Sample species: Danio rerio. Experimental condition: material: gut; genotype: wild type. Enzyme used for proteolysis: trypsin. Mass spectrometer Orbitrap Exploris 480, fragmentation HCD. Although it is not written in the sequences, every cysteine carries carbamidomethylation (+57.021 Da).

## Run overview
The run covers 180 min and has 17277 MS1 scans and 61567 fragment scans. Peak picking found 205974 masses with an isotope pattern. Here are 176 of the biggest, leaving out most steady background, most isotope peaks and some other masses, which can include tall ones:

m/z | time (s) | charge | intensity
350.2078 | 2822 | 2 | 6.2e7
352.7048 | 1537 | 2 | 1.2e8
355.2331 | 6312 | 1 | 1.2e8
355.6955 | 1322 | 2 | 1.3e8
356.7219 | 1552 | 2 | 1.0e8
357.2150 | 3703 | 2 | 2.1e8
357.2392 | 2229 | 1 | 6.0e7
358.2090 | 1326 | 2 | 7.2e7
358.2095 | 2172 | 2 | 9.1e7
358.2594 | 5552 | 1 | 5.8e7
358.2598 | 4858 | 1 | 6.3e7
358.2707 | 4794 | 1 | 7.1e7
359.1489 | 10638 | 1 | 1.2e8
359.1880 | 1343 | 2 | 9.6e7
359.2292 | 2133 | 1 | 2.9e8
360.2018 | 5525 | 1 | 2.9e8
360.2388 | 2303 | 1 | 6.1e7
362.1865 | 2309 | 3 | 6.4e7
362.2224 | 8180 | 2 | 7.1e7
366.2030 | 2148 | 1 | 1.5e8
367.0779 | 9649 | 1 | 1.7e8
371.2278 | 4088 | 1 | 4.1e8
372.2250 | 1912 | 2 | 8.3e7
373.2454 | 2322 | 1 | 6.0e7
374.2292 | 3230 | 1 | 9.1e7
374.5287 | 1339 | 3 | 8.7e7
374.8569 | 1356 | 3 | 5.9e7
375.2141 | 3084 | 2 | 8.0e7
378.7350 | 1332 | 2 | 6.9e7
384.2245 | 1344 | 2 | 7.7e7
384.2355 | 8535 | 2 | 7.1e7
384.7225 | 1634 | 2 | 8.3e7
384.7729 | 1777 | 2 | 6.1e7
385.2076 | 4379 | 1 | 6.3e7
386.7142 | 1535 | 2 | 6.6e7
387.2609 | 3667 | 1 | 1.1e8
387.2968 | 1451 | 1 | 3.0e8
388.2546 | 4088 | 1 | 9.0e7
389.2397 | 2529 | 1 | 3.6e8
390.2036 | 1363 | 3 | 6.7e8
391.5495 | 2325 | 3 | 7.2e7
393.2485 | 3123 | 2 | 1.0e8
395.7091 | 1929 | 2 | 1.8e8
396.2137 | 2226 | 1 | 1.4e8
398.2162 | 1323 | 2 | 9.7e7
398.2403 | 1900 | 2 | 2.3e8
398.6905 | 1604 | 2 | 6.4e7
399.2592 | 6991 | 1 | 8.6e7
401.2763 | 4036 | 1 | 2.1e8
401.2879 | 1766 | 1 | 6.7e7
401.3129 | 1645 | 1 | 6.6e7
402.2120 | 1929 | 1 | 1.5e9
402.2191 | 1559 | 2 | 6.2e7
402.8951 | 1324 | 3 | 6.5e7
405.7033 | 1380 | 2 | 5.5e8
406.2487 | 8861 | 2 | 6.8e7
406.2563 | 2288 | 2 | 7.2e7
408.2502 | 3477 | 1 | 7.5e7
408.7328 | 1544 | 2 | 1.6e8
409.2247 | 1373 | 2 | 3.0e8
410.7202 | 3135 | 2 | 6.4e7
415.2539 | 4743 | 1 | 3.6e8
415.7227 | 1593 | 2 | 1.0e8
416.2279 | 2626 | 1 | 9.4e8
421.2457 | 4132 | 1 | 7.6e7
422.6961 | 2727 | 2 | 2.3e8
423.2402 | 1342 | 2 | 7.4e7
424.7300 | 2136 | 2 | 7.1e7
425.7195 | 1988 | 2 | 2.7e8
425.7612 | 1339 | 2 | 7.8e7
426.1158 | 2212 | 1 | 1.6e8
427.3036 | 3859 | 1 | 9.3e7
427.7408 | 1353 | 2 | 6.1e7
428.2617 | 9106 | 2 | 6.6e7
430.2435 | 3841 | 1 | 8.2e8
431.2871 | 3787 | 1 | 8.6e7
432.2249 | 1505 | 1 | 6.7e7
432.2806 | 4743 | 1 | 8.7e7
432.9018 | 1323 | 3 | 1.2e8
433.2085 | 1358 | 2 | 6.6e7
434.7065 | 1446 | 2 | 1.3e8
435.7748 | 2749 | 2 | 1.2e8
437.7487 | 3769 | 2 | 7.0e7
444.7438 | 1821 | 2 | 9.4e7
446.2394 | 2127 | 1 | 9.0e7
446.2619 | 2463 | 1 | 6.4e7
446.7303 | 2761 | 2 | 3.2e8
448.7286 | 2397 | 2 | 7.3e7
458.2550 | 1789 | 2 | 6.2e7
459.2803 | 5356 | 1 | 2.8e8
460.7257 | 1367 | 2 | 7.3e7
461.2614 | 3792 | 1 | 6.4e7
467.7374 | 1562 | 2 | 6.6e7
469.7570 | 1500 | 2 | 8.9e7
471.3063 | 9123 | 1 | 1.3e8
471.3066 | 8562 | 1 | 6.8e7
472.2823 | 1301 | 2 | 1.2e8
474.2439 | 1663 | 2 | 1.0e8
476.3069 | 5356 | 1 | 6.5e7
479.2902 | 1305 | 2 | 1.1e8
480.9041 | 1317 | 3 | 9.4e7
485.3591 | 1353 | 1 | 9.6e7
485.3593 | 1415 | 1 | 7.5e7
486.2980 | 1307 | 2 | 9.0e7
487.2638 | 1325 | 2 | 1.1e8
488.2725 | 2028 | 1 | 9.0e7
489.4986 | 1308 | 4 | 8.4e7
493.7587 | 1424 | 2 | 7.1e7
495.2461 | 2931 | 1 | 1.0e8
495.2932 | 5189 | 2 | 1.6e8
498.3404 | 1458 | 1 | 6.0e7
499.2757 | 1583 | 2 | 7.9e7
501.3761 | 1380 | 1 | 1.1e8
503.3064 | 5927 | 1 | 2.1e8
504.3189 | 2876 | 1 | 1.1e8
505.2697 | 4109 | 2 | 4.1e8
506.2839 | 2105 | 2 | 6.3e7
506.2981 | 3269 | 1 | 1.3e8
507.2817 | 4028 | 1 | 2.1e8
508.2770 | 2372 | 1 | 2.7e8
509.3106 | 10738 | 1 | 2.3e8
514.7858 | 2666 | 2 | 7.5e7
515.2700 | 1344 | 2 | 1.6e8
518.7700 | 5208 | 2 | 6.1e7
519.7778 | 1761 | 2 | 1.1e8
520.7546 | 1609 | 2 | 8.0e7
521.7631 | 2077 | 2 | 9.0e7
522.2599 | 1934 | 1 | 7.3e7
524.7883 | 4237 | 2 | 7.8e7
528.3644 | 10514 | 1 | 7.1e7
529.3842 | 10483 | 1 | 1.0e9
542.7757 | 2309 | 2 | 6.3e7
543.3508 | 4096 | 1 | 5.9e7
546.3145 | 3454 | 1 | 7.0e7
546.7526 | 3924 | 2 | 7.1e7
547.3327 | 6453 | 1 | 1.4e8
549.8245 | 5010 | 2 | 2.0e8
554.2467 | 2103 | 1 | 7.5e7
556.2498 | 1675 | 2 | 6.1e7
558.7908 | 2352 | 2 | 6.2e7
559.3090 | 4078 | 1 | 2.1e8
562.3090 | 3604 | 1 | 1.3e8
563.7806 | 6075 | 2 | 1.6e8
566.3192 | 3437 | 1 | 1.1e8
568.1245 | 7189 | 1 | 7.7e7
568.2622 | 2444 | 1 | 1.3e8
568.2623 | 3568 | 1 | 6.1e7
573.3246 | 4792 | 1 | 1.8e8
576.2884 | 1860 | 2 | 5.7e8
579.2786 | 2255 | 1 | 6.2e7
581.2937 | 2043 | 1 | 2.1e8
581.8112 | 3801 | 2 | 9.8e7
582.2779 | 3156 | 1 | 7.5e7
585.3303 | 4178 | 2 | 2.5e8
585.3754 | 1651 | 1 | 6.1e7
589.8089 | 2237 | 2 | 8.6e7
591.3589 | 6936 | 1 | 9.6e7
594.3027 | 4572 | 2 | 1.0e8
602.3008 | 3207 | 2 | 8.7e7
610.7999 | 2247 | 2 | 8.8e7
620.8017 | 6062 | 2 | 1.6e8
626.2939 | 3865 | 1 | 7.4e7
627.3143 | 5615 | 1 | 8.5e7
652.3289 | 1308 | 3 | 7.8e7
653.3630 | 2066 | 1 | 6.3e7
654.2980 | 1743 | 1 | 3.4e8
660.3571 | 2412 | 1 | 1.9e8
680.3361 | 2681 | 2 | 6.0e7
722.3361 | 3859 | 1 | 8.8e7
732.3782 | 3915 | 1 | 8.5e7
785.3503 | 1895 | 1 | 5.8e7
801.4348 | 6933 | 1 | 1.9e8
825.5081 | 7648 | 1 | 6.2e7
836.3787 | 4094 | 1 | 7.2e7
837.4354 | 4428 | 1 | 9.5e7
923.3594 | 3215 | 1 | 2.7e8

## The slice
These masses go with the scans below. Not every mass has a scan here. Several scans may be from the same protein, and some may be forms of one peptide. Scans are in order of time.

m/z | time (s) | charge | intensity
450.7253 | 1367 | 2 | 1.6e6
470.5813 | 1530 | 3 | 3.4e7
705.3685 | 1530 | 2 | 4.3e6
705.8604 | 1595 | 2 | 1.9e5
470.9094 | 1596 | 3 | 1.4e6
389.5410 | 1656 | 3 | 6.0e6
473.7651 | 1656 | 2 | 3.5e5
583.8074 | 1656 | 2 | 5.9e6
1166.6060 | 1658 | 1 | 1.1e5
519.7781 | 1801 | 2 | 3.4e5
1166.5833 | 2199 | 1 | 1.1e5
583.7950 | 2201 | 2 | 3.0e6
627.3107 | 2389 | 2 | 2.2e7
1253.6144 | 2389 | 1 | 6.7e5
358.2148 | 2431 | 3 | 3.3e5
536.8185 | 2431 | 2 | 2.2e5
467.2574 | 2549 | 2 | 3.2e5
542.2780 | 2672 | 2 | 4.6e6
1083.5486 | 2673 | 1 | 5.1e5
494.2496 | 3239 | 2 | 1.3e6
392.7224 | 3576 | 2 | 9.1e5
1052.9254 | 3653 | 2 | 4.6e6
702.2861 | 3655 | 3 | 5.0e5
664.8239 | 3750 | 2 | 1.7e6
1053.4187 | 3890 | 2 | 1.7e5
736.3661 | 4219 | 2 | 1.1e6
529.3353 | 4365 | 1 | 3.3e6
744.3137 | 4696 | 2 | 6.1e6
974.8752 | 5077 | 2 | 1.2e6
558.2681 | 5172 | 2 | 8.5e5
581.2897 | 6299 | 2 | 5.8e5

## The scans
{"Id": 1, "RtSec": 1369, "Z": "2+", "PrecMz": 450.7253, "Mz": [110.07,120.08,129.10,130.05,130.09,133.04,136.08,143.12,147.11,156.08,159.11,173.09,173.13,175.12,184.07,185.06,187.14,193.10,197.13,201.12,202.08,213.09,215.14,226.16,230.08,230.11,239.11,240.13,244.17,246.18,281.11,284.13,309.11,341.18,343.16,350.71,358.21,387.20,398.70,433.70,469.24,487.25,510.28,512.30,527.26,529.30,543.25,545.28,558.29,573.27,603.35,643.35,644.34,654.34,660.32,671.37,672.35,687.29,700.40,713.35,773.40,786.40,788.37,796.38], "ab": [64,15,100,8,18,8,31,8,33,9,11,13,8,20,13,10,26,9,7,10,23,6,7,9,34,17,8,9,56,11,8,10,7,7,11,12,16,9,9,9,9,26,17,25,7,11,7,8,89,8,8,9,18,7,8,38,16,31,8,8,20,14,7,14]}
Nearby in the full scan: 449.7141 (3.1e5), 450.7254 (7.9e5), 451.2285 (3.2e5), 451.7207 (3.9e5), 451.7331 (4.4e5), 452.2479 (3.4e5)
Sequences that fit:
1. NDLAENPK, 99%
From: Succinyl-CoA:glutarate CoA-transferase isoform X1 (sugct, A0AC58IQY0)
Assigned peaks: 147.11 y1, 244.17 y2, 358.21 y3, 487.25 y4, 558.29 y5, 671.37 y6, 786.40 y7, 230.08 b2, 343.16 b3, 543.25 b5, 129.10 y1-H2O, 130.09 y1-NH3, 226.16 y2-H2O, 341.18 y3-NH3, 469.24 y4-H2O, 654.34 y6-NH3, 202.08 a2

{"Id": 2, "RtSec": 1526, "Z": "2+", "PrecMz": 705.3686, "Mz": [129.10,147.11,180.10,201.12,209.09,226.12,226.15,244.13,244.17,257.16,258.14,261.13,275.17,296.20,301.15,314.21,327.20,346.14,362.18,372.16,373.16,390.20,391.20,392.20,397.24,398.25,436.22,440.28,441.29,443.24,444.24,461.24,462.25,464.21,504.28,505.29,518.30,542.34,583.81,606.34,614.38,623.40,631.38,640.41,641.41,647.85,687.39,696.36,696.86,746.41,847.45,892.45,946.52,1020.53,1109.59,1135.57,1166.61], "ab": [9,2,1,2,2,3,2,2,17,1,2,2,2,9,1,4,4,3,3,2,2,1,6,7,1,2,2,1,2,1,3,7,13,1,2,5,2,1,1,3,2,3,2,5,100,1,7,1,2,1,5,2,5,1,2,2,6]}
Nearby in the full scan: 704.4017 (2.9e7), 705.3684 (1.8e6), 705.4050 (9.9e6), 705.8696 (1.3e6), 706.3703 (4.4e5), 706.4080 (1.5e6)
Sequences that fit:
1. DKGYVTDIKDQK, 99%
From: Cathepsin L.1 isoform X1 (ctsl.1, A0A8M2B577)
Assigned peaks: 147.11 y1, 275.17 y2, 390.20 y3, 518.30 y4, 631.38 y5, 746.41 y6, 847.45 y7, 946.52 y8, 1109.59 y9, 1166.61 y10, 583.81 y10++, 647.85 y11++, 244.13 b2, 301.15 b3, 464.21 b4, 892.45 b8, 1020.53 b9, 1135.57 b10, 129.10 y1-H2O, 257.16 y2-H2O, 258.14 y2-NH3, 226.12 b2-H2O, 436.22 a4, 696.36 precursor-H2O++, 696.86 precursor-NH3++

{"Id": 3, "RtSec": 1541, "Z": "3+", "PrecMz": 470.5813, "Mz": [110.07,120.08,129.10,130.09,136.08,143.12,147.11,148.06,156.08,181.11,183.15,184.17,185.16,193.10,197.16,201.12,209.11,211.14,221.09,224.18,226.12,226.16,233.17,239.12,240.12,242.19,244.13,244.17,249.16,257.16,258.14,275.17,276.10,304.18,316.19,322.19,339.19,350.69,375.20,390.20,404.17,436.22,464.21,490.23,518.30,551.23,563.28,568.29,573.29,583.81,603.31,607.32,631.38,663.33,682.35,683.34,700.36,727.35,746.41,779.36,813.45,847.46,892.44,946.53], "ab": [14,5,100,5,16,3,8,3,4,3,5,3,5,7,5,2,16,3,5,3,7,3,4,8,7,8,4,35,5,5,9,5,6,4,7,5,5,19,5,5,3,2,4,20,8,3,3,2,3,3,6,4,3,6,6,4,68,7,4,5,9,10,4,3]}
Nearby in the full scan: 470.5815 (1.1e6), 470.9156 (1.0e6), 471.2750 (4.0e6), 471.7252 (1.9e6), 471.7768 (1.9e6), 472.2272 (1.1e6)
Same neutral mass as scan 2, in a different charge state and at about the same time. The peaks in common include scan 2's y2, y3, y4, y5, y6, y7, y8 and y10++.
Sequences that fit:
1. DKGYVTDIKDQK, 99%
From: Cathepsin L.1 isoform X1 (ctsl.1, A0A8M2B577)
Assigned peaks: 147.11 y1, 275.17 y2, 390.20 y3, 518.30 y4, 631.38 y5, 316.19 y5++, 746.41 y6, 847.46 y7, 946.53 y8, 583.81 y10++, 244.13 b2, 464.21 b4, 563.28 b5, 779.36 b7, 892.44 b8, 568.29 b10++, 129.10 y1-H2O, 130.09 y1-NH3, 257.16 y2-H2O, 258.14 y2-NH3, 226.12 b2-H2O, 436.22 a4, 136.08 Imm-Y

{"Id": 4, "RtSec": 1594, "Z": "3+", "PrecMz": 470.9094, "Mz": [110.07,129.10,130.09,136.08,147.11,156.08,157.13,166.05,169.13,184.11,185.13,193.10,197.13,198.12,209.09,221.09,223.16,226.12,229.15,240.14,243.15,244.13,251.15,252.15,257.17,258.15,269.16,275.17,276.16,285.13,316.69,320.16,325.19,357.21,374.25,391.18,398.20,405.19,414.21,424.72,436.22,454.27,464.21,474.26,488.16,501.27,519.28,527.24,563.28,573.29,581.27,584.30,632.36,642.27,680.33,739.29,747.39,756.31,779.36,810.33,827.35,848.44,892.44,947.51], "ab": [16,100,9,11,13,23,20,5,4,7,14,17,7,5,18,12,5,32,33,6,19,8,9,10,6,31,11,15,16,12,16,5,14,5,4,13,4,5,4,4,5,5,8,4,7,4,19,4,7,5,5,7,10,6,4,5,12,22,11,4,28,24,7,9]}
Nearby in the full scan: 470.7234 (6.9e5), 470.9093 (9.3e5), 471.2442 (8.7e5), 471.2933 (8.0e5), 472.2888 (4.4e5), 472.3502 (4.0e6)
Against scan 2, the neutral mass is about 0.98 Da heavier. Recurring here: that scan's b2, b4, b8 and y1. Moved by the same mass: that scan's y2 to 276.16, y3 to 391.18, y4 to 519.28, y5 to 632.36, y6 to 747.39.
Sequences that fit:
1. DKGYVTDIKDQ(deam)K, 95%
From: Cathepsin L.1 isoform X1 (ctsl.1, A0A8M2B577)
Assigned peaks: 147.11 y1, 276.16 y2, 391.18 y3, 519.28 y4, 632.36 y5, 316.69 y5++, 747.39 y6, 848.44 y7, 424.72 y7++, 947.51 y8, 474.26 y8++, 584.30 y10++, 244.13 b2, 464.21 b4, 563.28 b5, 779.36 b7, 892.44 b8, 129.10 y1-H2O, 130.09 y1-NH3, 258.15 y2-H2O, 501.27 y4-H2O, 226.12 b2-H2O, 436.22 a4, 320.16 internal GYV, 136.08 Imm-Y

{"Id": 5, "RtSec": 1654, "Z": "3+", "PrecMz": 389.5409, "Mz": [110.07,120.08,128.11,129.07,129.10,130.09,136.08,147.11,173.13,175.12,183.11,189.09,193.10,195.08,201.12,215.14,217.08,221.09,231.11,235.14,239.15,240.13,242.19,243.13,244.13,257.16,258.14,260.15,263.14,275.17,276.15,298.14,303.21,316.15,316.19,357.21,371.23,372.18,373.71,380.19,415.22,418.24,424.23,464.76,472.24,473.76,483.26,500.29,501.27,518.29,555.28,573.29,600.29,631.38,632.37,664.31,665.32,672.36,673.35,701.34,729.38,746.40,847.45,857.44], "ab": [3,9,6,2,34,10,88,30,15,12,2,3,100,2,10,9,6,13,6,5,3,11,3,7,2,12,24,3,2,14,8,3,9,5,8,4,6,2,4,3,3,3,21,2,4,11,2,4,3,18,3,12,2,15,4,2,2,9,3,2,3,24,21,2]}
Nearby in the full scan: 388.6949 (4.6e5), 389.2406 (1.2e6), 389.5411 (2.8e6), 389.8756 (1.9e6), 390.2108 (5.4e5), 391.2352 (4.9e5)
Against scan 3, the neutral mass is about 243.12 Da lighter. The peaks in common include that scan's y1, y2, y4, y5, y5++, y6 and y7. Moved by the same mass: scan 3's b4 to 221.09 (b2 here).
Sequences that fit:
1. GYVTDIKDQK, 99%
From: Cathepsin L.1 isoform X1 (ctsl.1, A0A8M2B577)
Assigned peaks: 147.11 y1, 275.17 y2, 518.29 y4, 631.38 y5, 316.19 y5++, 746.40 y6, 373.71 y6++, 847.45 y7, 424.23 y7++, 473.76 y8++, 221.09 b2, 129.10 y1-H2O, 130.09 y1-NH3, 257.16 y2-H2O, 258.14 y2-NH3, 372.18 y3-H2O, 500.29 y4-H2O, 501.27 y4-NH3, 729.38 y6-NH3, 415.22 y7-H2O++, 464.76 y8-H2O++, 193.10 a2, 173.13 internal VT-CO, 183.11 internal VT-H2O, 189.09 internal TD-CO, 201.12 internal VT, 217.08 internal TD, 235.14 internal YV-CO, 242.19 internal IK, 244.13 internal KD, 263.14 internal YV, 298.14 internal VTD-H2O, 316.15 internal VTD, 357.21 internal DIK, 472.24 internal DIKD, 136.08 Imm-Y

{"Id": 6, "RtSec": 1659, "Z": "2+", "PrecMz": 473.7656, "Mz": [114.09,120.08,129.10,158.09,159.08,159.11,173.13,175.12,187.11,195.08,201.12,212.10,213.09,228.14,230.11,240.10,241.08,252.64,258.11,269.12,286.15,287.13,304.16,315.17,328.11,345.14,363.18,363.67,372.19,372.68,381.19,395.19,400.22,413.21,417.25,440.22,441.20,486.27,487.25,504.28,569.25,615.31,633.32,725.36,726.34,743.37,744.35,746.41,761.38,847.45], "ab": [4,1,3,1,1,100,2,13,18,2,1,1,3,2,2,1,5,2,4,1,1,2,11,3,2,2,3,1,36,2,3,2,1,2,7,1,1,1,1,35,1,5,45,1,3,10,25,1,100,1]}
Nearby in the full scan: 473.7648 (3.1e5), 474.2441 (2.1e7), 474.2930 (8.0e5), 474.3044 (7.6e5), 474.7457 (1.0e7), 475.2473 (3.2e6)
Sequences that fit:
1. LSLESELR, 90%
Assigned peaks: 175.12 y1, 417.25 y3, 504.28 y4, 252.64 y4++, 633.32 y5, 746.41 y6, 201.12 b2, 158.09 y1-NH3, 400.22 y3-NH3, 486.27 y4-H2O, 487.25 y4-NH3, 615.31 y5-H2O, 173.13 a2

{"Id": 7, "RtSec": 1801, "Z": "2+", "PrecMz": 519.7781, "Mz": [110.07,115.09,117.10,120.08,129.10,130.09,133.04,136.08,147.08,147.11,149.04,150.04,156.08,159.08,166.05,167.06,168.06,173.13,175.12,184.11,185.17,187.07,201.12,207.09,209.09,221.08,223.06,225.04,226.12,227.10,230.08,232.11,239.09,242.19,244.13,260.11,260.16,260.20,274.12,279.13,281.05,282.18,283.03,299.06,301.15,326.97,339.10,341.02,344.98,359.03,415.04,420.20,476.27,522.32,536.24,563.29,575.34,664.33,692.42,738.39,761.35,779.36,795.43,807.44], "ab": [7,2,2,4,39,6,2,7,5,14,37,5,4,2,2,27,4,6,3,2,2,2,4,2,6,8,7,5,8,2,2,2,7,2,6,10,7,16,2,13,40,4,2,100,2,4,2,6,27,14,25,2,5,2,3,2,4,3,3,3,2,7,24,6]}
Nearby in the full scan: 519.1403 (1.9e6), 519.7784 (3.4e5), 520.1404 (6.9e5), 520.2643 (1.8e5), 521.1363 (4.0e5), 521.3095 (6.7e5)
Relative to scan 3, this peptide measures about 371.18 Da lighter. The peaks in common include scan 3's b2, b5, b7 and y1. Shifted by that mass: scan 3's y5 to 260.20 (y2 here), y7 to 476.27 (y4 here), y8 to 575.34 (y5 here).
Sequences that fit:
1. DKGYVTDIK, 99%
From: Cathepsin L.1 isoform X1 (ctsl.1, A0A8M2B577)
Assigned peaks: 147.11 y1, 260.20 y2, 476.27 y4, 575.34 y5, 738.39 y6, 795.43 y7, 244.13 b2, 301.15 b3, 563.29 b5, 664.33 b6, 779.36 b7, 129.10 y1-H2O, 130.09 y1-NH3, 242.19 y2-H2O, 226.12 b2-H2O, 227.10 b2-NH3, 761.35 b7-H2O, 136.08 Imm-Y

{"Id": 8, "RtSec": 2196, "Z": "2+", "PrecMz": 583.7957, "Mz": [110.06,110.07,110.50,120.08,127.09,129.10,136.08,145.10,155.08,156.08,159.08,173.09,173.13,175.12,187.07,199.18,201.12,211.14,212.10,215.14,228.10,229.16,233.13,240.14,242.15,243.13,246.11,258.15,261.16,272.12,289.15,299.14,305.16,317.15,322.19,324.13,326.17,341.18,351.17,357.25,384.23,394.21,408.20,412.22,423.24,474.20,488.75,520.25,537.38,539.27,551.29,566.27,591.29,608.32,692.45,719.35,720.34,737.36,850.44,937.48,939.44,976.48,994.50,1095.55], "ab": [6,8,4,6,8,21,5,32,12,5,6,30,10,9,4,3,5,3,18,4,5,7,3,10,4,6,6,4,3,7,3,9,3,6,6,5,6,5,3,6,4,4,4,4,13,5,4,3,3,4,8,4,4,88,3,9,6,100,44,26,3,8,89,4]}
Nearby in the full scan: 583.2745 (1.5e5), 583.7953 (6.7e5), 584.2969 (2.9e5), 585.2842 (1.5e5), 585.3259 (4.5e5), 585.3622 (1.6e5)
Sequences that fit:
1. ATGSLEGQTFR, 99%
From: Cathepsin L.1 isoform X1 (ctsl.1, A0A8M2B577)
Assigned peaks: 175.12 y1, 322.19 y2, 423.24 y3, 551.29 y4, 608.32 y5, 737.36 y6, 850.44 y7, 937.48 y8, 994.50 y9, 1095.55 y10, 173.09 b2, 317.15 b4, 305.16 y2-NH3, 591.29 y5-NH3, 719.35 y6-H2O, 976.48 y9-H2O, 488.75 y9-H2O++, 539.27 y10-H2O++, 155.08 b2-H2O, 212.10 b3-H2O, 299.14 b4-H2O, 412.22 b5-H2O, 145.10 a2, 289.15 a4, 159.08 internal TG, 173.13 internal SL-CO, 187.07 internal EG, 201.12 internal SL, 215.14 internal LE-CO, 228.10 internal TGS-H2O, 240.14 internal GSL-H2O, 243.13 internal LE, 246.11 internal TGS, 258.15 internal GSL, 120.08 Imm-F

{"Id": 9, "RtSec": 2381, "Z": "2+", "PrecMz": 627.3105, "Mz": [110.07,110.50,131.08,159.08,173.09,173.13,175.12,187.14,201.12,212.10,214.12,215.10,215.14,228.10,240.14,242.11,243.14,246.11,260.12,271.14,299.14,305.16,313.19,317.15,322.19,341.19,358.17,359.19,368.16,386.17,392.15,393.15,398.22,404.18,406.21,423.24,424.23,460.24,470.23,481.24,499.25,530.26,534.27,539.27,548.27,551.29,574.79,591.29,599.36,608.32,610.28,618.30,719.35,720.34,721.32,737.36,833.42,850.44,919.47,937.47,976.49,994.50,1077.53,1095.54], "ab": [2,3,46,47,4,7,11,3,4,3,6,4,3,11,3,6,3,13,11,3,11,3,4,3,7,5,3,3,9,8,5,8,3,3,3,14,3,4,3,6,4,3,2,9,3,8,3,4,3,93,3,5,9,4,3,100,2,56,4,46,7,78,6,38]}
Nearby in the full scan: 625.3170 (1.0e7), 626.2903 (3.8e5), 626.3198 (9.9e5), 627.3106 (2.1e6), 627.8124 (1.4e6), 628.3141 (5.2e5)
Compared with scan 8, this peptide measures about 87.03 Da heavier. Shared peaks include scan 8's y3, y4, y5, y6, y7, y8, y9 and y10. Moved by the same mass: that scan's b2 to 260.12 (b3 here), b4 to 404.18 (b5 here).
Sequences that fit:
1. SATGSLEGQTFR, 99%
From: Cathepsin L.1 isoform X1 (ctsl.1, A0A8M2B577)
Assigned peaks: 175.12 y1, 322.19 y2, 423.24 y3, 551.29 y4, 608.32 y5, 737.36 y6, 850.44 y7, 937.47 y8, 994.50 y9, 1095.54 y10, 548.27 y10++, 159.08 b2, 260.12 b3, 317.15 b4, 404.18 b5, 305.16 y2-NH3, 406.21 y3-NH3, 534.27 y4-NH3, 591.29 y5-NH3, 719.35 y6-H2O, 720.34 y6-NH3, 833.42 y7-NH3, 919.47 y8-H2O, 460.24 y8-H2O++, 976.49 y9-H2O, 1077.53 y10-H2O, 539.27 y10-H2O++, 574.79 y11-H2O++, 242.11 b3-H2O, 299.14 b4-H2O, 386.17 b5-H2O, 499.25 b6-H2O, 131.08 a2, 618.30 precursor-H2O++, 173.09 internal AT, 173.13 internal SL-CO, 201.12 internal SL, 215.14 internal LE-CO, 228.10 internal TGS-H2O, 243.14 internal LE, 246.11 internal TGS, 359.19 internal TGSL

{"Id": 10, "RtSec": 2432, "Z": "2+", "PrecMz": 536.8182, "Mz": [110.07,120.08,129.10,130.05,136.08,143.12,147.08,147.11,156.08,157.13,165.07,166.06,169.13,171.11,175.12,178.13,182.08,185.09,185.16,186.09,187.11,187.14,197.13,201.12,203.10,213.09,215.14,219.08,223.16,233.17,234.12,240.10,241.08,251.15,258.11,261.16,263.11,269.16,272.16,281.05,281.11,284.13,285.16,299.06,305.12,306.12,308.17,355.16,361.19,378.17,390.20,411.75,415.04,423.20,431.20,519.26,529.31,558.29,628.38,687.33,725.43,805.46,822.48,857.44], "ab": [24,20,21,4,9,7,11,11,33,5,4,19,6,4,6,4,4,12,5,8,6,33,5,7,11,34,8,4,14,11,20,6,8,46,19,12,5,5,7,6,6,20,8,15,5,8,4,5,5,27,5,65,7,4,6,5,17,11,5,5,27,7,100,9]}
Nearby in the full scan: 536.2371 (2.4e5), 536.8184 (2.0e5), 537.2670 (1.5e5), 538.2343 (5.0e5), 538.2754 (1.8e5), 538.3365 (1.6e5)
Sequences that fit:
1. LHPPVPGISR, 99%
From: Cytochrome P450 4T8 isoform X1 (cyp4t8, A0AC58HFN4)
Assigned peaks: 175.12 y1, 529.31 y5, 628.38 y6, 725.43 y7, 822.48 y8, 411.75 y8++, 251.15 b2, 805.46 y8-NH3, 223.16 a2, 110.07 Imm-H

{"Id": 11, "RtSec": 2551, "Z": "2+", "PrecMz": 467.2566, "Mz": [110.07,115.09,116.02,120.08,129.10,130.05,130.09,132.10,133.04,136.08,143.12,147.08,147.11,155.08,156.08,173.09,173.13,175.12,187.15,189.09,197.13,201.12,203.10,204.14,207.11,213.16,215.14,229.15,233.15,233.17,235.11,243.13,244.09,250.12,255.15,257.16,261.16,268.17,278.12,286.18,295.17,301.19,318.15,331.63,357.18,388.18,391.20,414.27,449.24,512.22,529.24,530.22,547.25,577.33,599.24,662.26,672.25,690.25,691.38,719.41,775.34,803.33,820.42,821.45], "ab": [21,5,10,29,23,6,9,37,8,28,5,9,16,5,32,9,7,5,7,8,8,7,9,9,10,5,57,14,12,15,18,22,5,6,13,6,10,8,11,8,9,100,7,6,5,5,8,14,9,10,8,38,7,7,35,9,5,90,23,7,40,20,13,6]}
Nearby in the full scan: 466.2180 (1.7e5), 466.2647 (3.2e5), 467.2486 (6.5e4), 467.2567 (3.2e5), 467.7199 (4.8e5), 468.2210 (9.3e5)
Sequences that fit:
1. LENYLPGK, 99%
From: Succinyl-CoA:glutarate CoA-transferase isoform X1 (sugct, A0AC58IQY0)
Assigned peaks: 147.11 y1, 204.14 y2, 301.19 y3, 414.27 y4, 577.33 y5, 691.38 y6, 820.42 y7, 243.13 b2, 357.18 b3, 129.10 y1-H2O, 130.09 y1-NH3, 215.14 a2, 268.17 internal LPG, 391.20 internal NYL, 136.08 Imm-Y

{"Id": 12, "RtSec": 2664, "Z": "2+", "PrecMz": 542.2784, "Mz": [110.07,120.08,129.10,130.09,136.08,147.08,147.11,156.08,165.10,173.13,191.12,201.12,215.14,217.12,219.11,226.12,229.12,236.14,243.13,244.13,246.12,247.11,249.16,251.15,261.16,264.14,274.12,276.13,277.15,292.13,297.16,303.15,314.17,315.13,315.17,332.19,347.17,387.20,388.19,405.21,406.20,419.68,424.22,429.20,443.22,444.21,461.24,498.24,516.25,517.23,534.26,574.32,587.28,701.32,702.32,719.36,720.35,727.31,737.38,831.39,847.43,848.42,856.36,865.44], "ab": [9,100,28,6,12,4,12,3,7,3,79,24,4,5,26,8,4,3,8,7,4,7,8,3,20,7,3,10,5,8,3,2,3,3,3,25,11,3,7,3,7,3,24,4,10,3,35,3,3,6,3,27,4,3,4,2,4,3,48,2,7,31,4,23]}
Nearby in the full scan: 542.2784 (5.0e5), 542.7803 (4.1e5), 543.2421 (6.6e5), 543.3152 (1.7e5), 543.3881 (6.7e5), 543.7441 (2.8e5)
Sequences that fit:
1. AFQYIEANK, 99%
From: Cathepsin L.1 isoform X1 (ctsl.1, A0A8M2B577)
Assigned peaks: 147.11 y1, 261.16 y2, 332.19 y3, 461.24 y4, 574.32 y5, 737.38 y6, 865.44 y7, 219.11 b2, 347.17 b3, 129.10 y1-H2O, 130.09 y1-NH3, 244.13 y2-NH3, 315.17 y3-NH3, 443.22 y4-H2O, 444.21 y4-NH3, 847.43 y7-H2O, 848.42 y7-NH3, 424.22 y7-H2O++, 498.24 y8-NH3++, 191.12 a2, 215.14 internal IE-CO, 243.13 internal IE, 249.16 internal YI-CO, 264.14 internal QY-CO, 276.13 internal FQ, 277.15 internal YI, 292.13 internal QY, 314.17 internal IEA, 315.13 internal EAN, 388.19 internal YIE-H2O, 405.21 internal QYI, 406.20 internal YIE, 534.26 internal QYIE, 120.08 Imm-F, 136.08 Imm-Y

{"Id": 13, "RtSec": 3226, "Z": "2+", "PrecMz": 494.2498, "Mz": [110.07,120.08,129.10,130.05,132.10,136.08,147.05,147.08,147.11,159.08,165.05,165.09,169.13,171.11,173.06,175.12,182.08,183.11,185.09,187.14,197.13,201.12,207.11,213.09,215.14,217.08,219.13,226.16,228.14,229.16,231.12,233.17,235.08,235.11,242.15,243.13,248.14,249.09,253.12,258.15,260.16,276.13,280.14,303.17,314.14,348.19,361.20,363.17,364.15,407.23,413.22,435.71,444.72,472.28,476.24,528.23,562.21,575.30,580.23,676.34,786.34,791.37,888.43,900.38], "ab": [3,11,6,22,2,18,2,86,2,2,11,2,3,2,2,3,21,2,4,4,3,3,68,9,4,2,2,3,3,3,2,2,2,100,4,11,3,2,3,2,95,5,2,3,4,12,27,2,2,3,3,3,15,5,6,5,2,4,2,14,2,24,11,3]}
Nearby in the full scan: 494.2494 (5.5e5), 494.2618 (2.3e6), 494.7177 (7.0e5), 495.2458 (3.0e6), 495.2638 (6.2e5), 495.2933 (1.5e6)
Sequences that fit:
1. VPDTVDWR, 99%
From: Cathepsin L.1 isoform X1 (ctsl.1, A0A8M2B577)
Assigned peaks: 175.12 y1, 361.20 y2, 575.30 y4, 676.34 y5, 791.37 y6, 888.43 y7, 444.72 y7++, 197.13 b2, 435.71 y7-H2O++, 169.13 a2

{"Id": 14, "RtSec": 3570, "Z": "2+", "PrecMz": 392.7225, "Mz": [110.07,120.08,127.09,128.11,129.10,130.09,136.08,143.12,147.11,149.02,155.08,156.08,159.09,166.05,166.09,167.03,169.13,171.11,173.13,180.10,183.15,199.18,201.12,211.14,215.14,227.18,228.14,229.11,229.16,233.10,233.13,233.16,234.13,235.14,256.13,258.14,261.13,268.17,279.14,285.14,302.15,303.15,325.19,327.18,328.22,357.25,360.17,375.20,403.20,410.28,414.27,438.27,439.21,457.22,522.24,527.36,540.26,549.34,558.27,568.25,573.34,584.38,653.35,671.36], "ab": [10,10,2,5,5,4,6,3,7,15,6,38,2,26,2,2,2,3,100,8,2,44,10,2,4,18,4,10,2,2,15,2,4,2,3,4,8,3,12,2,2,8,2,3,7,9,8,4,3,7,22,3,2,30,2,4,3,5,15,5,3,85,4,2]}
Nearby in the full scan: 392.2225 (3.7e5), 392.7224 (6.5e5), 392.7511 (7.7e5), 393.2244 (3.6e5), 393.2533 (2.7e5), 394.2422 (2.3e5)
Sequences that fit:
1. LLTPGFH, 99%
From: Cytochrome P450 4T8 isoform X1 (cyp4t8, A0AC58HFN4)
Assigned peaks: 156.08 y1, 303.15 y2, 360.17 y3, 457.22 y4, 229.11 y4++, 558.27 y5, 671.36 y6, 227.18 b2, 328.22 b3, 285.14 y2-H2O, 439.21 y4-H2O, 540.26 y5-H2O, 653.35 y6-H2O, 327.18 y6-H2O++, 199.18 a2, 256.13 internal TPG, 302.15 internal PGF, 403.20 internal TPGF, 110.07 Imm-H, 120.08 Imm-F

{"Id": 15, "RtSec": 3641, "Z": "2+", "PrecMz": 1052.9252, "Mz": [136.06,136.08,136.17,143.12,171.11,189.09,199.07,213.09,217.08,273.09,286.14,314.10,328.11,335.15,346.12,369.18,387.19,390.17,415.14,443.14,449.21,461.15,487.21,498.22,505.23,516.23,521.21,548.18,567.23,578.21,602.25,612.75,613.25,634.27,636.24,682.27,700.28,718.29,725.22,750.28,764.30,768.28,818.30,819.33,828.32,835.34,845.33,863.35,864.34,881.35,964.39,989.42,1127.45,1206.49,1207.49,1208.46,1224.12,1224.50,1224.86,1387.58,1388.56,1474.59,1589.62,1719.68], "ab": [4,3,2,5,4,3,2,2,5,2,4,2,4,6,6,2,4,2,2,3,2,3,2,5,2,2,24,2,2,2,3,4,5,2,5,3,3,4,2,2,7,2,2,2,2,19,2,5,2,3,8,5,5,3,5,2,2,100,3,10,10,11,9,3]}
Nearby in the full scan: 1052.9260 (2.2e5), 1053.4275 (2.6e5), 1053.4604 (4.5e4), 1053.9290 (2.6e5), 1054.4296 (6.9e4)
Sequences that fit:
1. GLDTEDSYPYEAQDGECR, 99%
From: Cathepsin L.1 isoform X1 (ctsl.1, A0A8M2B577)
Assigned peaks: 335.15 y2, 521.21 y4, 636.24 y5, 764.30 y6, 835.34 y7, 964.39 y8, 1127.45 y9, 1224.50 y10, 612.75 y10++, 1474.59 y12, 1589.62 y13, 171.11 b2, 286.14 b3, 387.19 b4, 516.23 b5, 718.29 b7, 881.35 b8, 818.30 y7-NH3, 1206.49 y10-H2O, 369.18 b4-H2O, 498.22 b5-H2O, 613.25 b6-H2O, 700.28 b7-H2O, 863.35 b8-H2O, 143.12 a2, 189.09 internal DT-CO, 199.07 internal DT-H2O, 217.08 internal DT, 328.11 internal DTE-H2O, 346.12 internal DTE, 390.17 internal PYE, 461.15 internal DTED, 136.08 Imm-Y

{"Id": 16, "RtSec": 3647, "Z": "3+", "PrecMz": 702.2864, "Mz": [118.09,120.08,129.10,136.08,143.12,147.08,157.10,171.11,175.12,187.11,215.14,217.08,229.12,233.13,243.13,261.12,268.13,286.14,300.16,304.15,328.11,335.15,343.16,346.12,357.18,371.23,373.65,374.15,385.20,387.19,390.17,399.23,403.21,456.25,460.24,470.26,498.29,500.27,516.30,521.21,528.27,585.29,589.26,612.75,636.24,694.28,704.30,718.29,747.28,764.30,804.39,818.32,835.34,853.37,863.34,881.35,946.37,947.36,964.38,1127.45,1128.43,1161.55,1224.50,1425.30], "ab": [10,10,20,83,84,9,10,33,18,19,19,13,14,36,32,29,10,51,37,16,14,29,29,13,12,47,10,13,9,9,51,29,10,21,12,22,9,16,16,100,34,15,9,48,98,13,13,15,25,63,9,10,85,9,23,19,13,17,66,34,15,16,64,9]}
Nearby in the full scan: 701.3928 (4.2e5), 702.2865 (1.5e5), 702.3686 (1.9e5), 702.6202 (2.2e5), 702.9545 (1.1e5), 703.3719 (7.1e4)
Same neutral mass as scan 15, at another charge and at about the same time. Shared peaks include that scan's y4, y5, y6, y7, y8, y9, y10 and y10++.
Sequences that fit:
1. GLDTEDSYPYEAQDGECR, 99%
From: Cathepsin L.1 isoform X1 (ctsl.1, A0A8M2B577)
Assigned peaks: 175.12 y1, 335.15 y2, 521.21 y4, 636.24 y5, 764.30 y6, 835.34 y7, 964.38 y8, 1127.45 y9, 1224.50 y10, 612.75 y10++, 694.28 y11++, 171.11 b2, 286.14 b3, 387.19 b4, 718.29 b7, 881.35 b8, 747.28 y6-NH3, 373.65 y6-H2O++, 818.32 y7-NH3, 946.37 y8-H2O, 947.36 y8-NH3, 268.13 b3-H2O, 863.34 b8-H2O, 143.12 a2, 217.08 internal DT, 229.12 internal LD, 233.13 internal YP-CO, 261.12 internal YP, 328.11 internal DTE-H2O, 346.12 internal DTE, 390.17 internal PYE, 589.26 internal PYEAQ, 136.08 Imm-Y

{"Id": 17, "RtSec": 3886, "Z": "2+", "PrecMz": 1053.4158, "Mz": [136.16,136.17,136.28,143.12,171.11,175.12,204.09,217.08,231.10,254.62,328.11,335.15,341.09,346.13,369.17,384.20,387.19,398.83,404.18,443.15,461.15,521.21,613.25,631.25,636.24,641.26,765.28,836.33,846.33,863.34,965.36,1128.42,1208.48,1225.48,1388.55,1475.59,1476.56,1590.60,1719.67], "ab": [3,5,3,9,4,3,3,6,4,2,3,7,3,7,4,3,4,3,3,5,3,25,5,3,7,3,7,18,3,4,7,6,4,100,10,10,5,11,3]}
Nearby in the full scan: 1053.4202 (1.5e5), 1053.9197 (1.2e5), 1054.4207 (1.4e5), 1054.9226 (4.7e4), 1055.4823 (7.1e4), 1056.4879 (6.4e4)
Compared with scan 16, this peptide measures about 0.98 Da heavier. The peaks in common include that scan's b2, b4, y1, y2, y4 and y5. Moved by the same mass: that scan's y6 to 765.28, y7 to 836.33, y8 to 965.36, y9 to 1128.42, y10 to 1225.48.
Sequences that fit:
1. GLDTEDSYPYEAQ(deam)DGECR, 99%
From: Cathepsin L.1 isoform X1 (ctsl.1, A0A8M2B577)
Assigned peaks: 175.12 y1, 335.15 y2, 521.21 y4, 636.24 y5, 765.28 y6, 836.33 y7, 965.36 y8, 1128.42 y9, 1225.48 y10, 613.25 y10++, 1388.55 y11, 1475.59 y12, 1590.60 y13, 1719.67 y14, 171.11 b2, 387.19 b4, 631.25 b6, 369.17 b4-H2O, 863.34 b8-H2O, 143.12 a2, 217.08 internal DT, 231.10 internal TE, 328.11 internal DTE-H2O, 346.13 internal DTE, 461.15 internal DTED

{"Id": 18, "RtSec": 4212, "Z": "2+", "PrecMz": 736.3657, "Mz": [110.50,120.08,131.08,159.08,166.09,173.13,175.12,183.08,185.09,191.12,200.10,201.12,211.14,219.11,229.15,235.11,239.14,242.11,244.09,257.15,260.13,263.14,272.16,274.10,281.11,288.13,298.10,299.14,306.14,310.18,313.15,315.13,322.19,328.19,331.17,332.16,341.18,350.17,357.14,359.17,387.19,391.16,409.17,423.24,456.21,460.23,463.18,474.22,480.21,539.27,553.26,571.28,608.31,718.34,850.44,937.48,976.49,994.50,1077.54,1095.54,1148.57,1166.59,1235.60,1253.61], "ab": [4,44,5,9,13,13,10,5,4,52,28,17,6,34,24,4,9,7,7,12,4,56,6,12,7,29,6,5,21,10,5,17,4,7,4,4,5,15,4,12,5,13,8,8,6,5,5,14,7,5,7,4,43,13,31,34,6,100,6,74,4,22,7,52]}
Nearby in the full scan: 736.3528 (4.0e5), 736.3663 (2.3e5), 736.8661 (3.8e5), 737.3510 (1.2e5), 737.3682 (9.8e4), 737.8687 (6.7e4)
Against scan 9, this peptide measures about 218.11 Da heavier. The peaks in common include that scan's y1, y2, y3, y5, y7, y8, y9 and y10.
Sequences that fit:
1. AFSATGSLEGQTFR, 99%
From: Cathepsin L.1 isoform X1 (ctsl.1, A0A8M2B577)
Assigned peaks: 175.12 y1, 322.19 y2, 423.24 y3, 608.31 y5, 850.44 y7, 937.48 y8, 994.50 y9, 1095.54 y10, 1166.59 y11, 1253.61 y12, 219.11 b2, 306.14 b3, 976.49 y9-H2O, 1077.54 y10-H2O, 539.27 y10-H2O++, 1148.57 y11-H2O, 1235.60 y12-H2O, 288.13 b3-H2O, 359.17 b4-H2O, 191.12 a2, 131.08 internal SA-CO, 159.08 internal SA, 173.13 internal SL-CO, 201.12 internal SL, 235.11 internal FS, 242.11 internal SAT-H2O, 260.13 internal SAT, 315.13 internal EGQ, 387.19 internal GSLE, 120.08 Imm-F

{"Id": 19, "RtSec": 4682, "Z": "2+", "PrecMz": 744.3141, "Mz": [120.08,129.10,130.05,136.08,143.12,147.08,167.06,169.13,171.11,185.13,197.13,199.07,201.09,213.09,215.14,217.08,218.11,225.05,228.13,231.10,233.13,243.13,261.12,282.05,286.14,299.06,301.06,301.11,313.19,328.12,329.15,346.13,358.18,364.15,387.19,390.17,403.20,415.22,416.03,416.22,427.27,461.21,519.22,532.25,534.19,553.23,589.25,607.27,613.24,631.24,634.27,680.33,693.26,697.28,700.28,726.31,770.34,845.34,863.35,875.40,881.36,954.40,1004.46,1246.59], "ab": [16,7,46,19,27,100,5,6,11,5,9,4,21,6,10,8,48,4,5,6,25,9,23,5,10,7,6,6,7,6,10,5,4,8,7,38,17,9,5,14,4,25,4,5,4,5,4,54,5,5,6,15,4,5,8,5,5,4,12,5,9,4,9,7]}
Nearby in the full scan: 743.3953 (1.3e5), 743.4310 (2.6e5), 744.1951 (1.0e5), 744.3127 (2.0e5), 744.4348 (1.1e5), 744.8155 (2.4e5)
Compared with scan 15, the neutral mass is about 617.22 Da lighter. Shared peaks include that scan's b2, b3, b4 and b8. Moved by the same mass: that scan's y6 to 147.08 (y1 here), y7 to 218.11 (y2 here), y10 to 607.27 (y5 here).
Sequences that fit:
1. GLDTEDSYPYEAQ, 99%
From: Cathepsin L.1 isoform X1 (ctsl.1, A0A8M2B577)
Assigned peaks: 147.08 y1, 218.11 y2, 607.27 y5, 770.34 y6, 171.11 b2, 286.14 b3, 387.19 b4, 881.36 b8, 130.05 y1-NH3, 201.09 y2-NH3, 329.15 y3-H2O, 613.24 b6-H2O, 700.28 b7-H2O, 863.35 b8-H2O, 143.12 a2, 199.07 internal DT-H2O, 213.09 internal TE-H2O, 217.08 internal DT, 231.10 internal TE, 233.13 internal YP-CO, 261.12 internal YP, 328.12 internal DTE-H2O, 346.13 internal DTE, 364.15 internal YEA, 390.17 internal PYE, 553.23 internal YPYE, 136.08 Imm-Y

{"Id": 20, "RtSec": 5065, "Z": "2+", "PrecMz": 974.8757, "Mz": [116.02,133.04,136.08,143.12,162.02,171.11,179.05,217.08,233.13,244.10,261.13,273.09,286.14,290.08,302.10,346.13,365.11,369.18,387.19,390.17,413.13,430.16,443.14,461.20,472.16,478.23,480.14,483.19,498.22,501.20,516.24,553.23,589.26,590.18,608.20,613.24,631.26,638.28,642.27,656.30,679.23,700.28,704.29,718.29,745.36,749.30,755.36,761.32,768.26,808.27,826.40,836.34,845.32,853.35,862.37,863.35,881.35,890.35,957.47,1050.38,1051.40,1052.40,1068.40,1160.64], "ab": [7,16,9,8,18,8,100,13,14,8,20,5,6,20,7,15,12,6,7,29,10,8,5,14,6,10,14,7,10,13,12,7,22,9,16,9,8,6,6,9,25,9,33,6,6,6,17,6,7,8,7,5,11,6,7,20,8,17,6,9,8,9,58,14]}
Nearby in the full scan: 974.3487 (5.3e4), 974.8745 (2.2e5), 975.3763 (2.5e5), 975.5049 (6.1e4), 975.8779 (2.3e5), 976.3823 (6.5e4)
Relative to scan 15, this peptide measures about 156.10 Da lighter. The peaks in common include scan 15's b2, b3, b4, b5, b7 and b8. Shifted by that mass: scan 15's y2 to 179.05 (y1 here), y4 to 365.11 (y3 here), y5 to 480.14 (y4 here), y6 to 608.20 (y5 here), y7 to 679.23 (y6 here).
Sequences that fit:
1. GLDTEDSYPYEAQDGEC, 99%
From: Cathepsin L.1 isoform X1 (ctsl.1, A0A8M2B577)
Assigned peaks: 179.05 y1, 365.11 y3, 480.14 y4, 608.20 y5, 679.23 y6, 808.27 y7, 1068.40 y9, 171.11 b2, 286.14 b3, 387.19 b4, 516.24 b5, 631.26 b6, 718.29 b7, 881.35 b8, 290.08 y2-H2O, 590.18 y5-H2O, 1050.38 y9-H2O, 369.18 b4-H2O, 498.22 b5-H2O, 613.24 b6-H2O, 700.28 b7-H2O, 863.35 b8-H2O, 143.12 a2, 853.35 a8, 217.08 internal DT, 233.13 internal YP-CO, 244.10 internal QD, 261.13 internal YP, 302.10 internal DGE, 346.13 internal DTE, 390.17 internal PYE, 430.16 internal QDGE, 461.20 internal PYEA, 553.23 internal YPYE, 589.26 internal PYEAQ, 704.29 internal PYEAQD, 133.04 Imm-C(cam), 136.08 Imm-Y

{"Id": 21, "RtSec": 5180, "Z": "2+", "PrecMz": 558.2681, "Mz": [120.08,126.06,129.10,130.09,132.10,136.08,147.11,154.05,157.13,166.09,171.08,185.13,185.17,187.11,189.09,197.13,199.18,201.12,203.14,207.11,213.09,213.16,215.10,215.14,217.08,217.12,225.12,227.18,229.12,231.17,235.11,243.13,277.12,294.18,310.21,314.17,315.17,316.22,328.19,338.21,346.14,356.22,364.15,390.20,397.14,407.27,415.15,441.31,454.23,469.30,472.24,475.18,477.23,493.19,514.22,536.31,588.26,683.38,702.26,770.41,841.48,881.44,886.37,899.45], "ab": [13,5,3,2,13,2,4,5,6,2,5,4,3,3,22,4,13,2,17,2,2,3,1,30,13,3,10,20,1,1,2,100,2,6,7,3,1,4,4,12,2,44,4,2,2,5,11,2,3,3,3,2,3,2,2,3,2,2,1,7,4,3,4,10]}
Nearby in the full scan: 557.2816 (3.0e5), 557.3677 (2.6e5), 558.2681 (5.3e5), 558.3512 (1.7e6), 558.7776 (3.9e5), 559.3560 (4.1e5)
Sequences that fit:
1. SEESFELFK, 99%
From: Cytochrome P450 4T8 isoform X1 (cyp4t8, A0AC58HFN4)
Assigned peaks: 147.11 y1, 294.18 y2, 407.27 y3, 536.31 y4, 683.38 y5, 770.41 y6, 899.45 y7, 217.08 b2, 129.10 y1-H2O, 130.09 y1-NH3, 881.44 y7-H2O, 415.15 b4-H2O, 189.09 a2, 346.14 internal ESF-H2O, 364.15 internal ESF, 390.20 internal FEL, 477.23 internal SFEL, 493.19 internal EESF, 120.08 Imm-F

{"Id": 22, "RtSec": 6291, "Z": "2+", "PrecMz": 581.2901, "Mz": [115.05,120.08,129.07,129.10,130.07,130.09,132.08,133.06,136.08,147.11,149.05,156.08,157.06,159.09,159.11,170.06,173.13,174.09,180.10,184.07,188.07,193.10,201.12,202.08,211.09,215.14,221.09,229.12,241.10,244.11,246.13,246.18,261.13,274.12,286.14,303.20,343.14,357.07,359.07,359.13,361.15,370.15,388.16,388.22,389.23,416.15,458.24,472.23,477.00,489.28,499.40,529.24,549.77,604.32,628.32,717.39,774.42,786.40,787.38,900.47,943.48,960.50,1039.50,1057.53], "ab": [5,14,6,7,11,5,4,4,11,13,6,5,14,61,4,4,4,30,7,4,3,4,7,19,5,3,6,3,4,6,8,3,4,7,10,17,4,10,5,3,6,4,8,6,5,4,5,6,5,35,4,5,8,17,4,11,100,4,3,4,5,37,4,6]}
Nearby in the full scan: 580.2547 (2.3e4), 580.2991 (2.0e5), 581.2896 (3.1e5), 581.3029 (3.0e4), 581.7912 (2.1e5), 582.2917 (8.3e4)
Sequences that fit:
1. NSWGLDWGVK, 99%
From: Cathepsin L.1 isoform X1 (ctsl.1, A0A8M2B577)
Assigned peaks: 147.11 y1, 246.18 y2, 303.20 y3, 489.28 y4, 604.32 y5, 717.39 y6, 774.42 y7, 960.50 y8, 202.08 b2, 388.16 b3, 129.10 y1-H2O, 130.09 y1-NH3, 943.48 y8-NH3, 184.07 b2-H2O, 370.15 b3-H2O, 174.09 a2, 201.12 internal LD-CO, 229.12 internal LD, 244.11 internal WG, 246.13 internal SW-CO, 274.12 internal SW, 286.14 internal GLD, 359.13 internal DWG, 159.09 Imm-W

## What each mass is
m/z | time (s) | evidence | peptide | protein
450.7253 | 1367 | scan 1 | NDLAENPK | sugct
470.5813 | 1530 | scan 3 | DKGYVTDIKDQK | ctsl.1
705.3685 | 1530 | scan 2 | DKGYVTDIKDQK | ctsl.1
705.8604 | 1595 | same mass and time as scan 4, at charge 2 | DKGYVTDIKDQ(deam)K | ctsl.1
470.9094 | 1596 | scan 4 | DKGYVTDIKDQ(deam)K | ctsl.1
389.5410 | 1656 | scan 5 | GYVTDIKDQK | ctsl.1
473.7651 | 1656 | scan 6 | LSLESELR | -
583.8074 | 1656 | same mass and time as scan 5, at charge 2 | GYVTDIKDQK | ctsl.1
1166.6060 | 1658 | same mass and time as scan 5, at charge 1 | GYVTDIKDQK | ctsl.1
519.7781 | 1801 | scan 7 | DKGYVTDIK | ctsl.1
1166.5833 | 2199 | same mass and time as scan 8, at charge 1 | ATGSLEGQTFR | ctsl.1
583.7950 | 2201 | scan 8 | ATGSLEGQTFR | ctsl.1
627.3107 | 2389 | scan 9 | SATGSLEGQTFR | ctsl.1
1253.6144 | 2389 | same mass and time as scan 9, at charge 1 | SATGSLEGQTFR | ctsl.1
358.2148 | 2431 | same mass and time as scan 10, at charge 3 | LHPPVPGISR | cyp4t8
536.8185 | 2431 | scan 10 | LHPPVPGISR | cyp4t8
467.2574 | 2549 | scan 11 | LENYLPGK | sugct
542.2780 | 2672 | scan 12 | AFQYIEANK | ctsl.1
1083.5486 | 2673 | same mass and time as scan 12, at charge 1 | AFQYIEANK | ctsl.1
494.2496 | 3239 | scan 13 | VPDTVDWR | ctsl.1
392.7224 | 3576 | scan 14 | LLTPGFH | cyp4t8
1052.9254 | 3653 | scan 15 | GLDTEDSYPYEAQDGECR | ctsl.1
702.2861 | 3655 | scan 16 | GLDTEDSYPYEAQDGECR | ctsl.1
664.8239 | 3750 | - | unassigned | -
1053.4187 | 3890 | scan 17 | GLDTEDSYPYEAQ(deam)DGECR | ctsl.1
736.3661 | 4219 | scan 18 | AFSATGSLEGQTFR | ctsl.1
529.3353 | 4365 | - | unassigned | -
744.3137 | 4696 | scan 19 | GLDTEDSYPYEAQ | ctsl.1
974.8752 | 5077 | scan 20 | GLDTEDSYPYEAQDGEC | ctsl.1
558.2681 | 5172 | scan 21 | SEESFELFK | cyp4t8
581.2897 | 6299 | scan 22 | NSWGLDWGVK | ctsl.1

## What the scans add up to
- Scans 1 and 11: 2 peptides of Succinyl-CoA:glutarate CoA-transferase isoform X1 (sugct, A0AC58IQY0). These scans cover residues 136-143 and 307-314 of its 458 residues.
- Scans 2, 3, 4, 5, 7, 8, 9, 12, 13, 15, 16, 17, 18, 19, 20 and 22: 12 peptides of Cathepsin L.1 isoform X1 (ctsl.1, A0A8M2B577). These scans cover residues 118-137, 144-157, 190-216 and 301-310 of its 334 residues.
- Scans 10, 14 and 21: 3 peptides of Cytochrome P450 4T8 isoform X1 (cyp4t8, A0AC58HFN4). These scans cover residues 140-146, 174-182 and 377-386 of its 509 residues.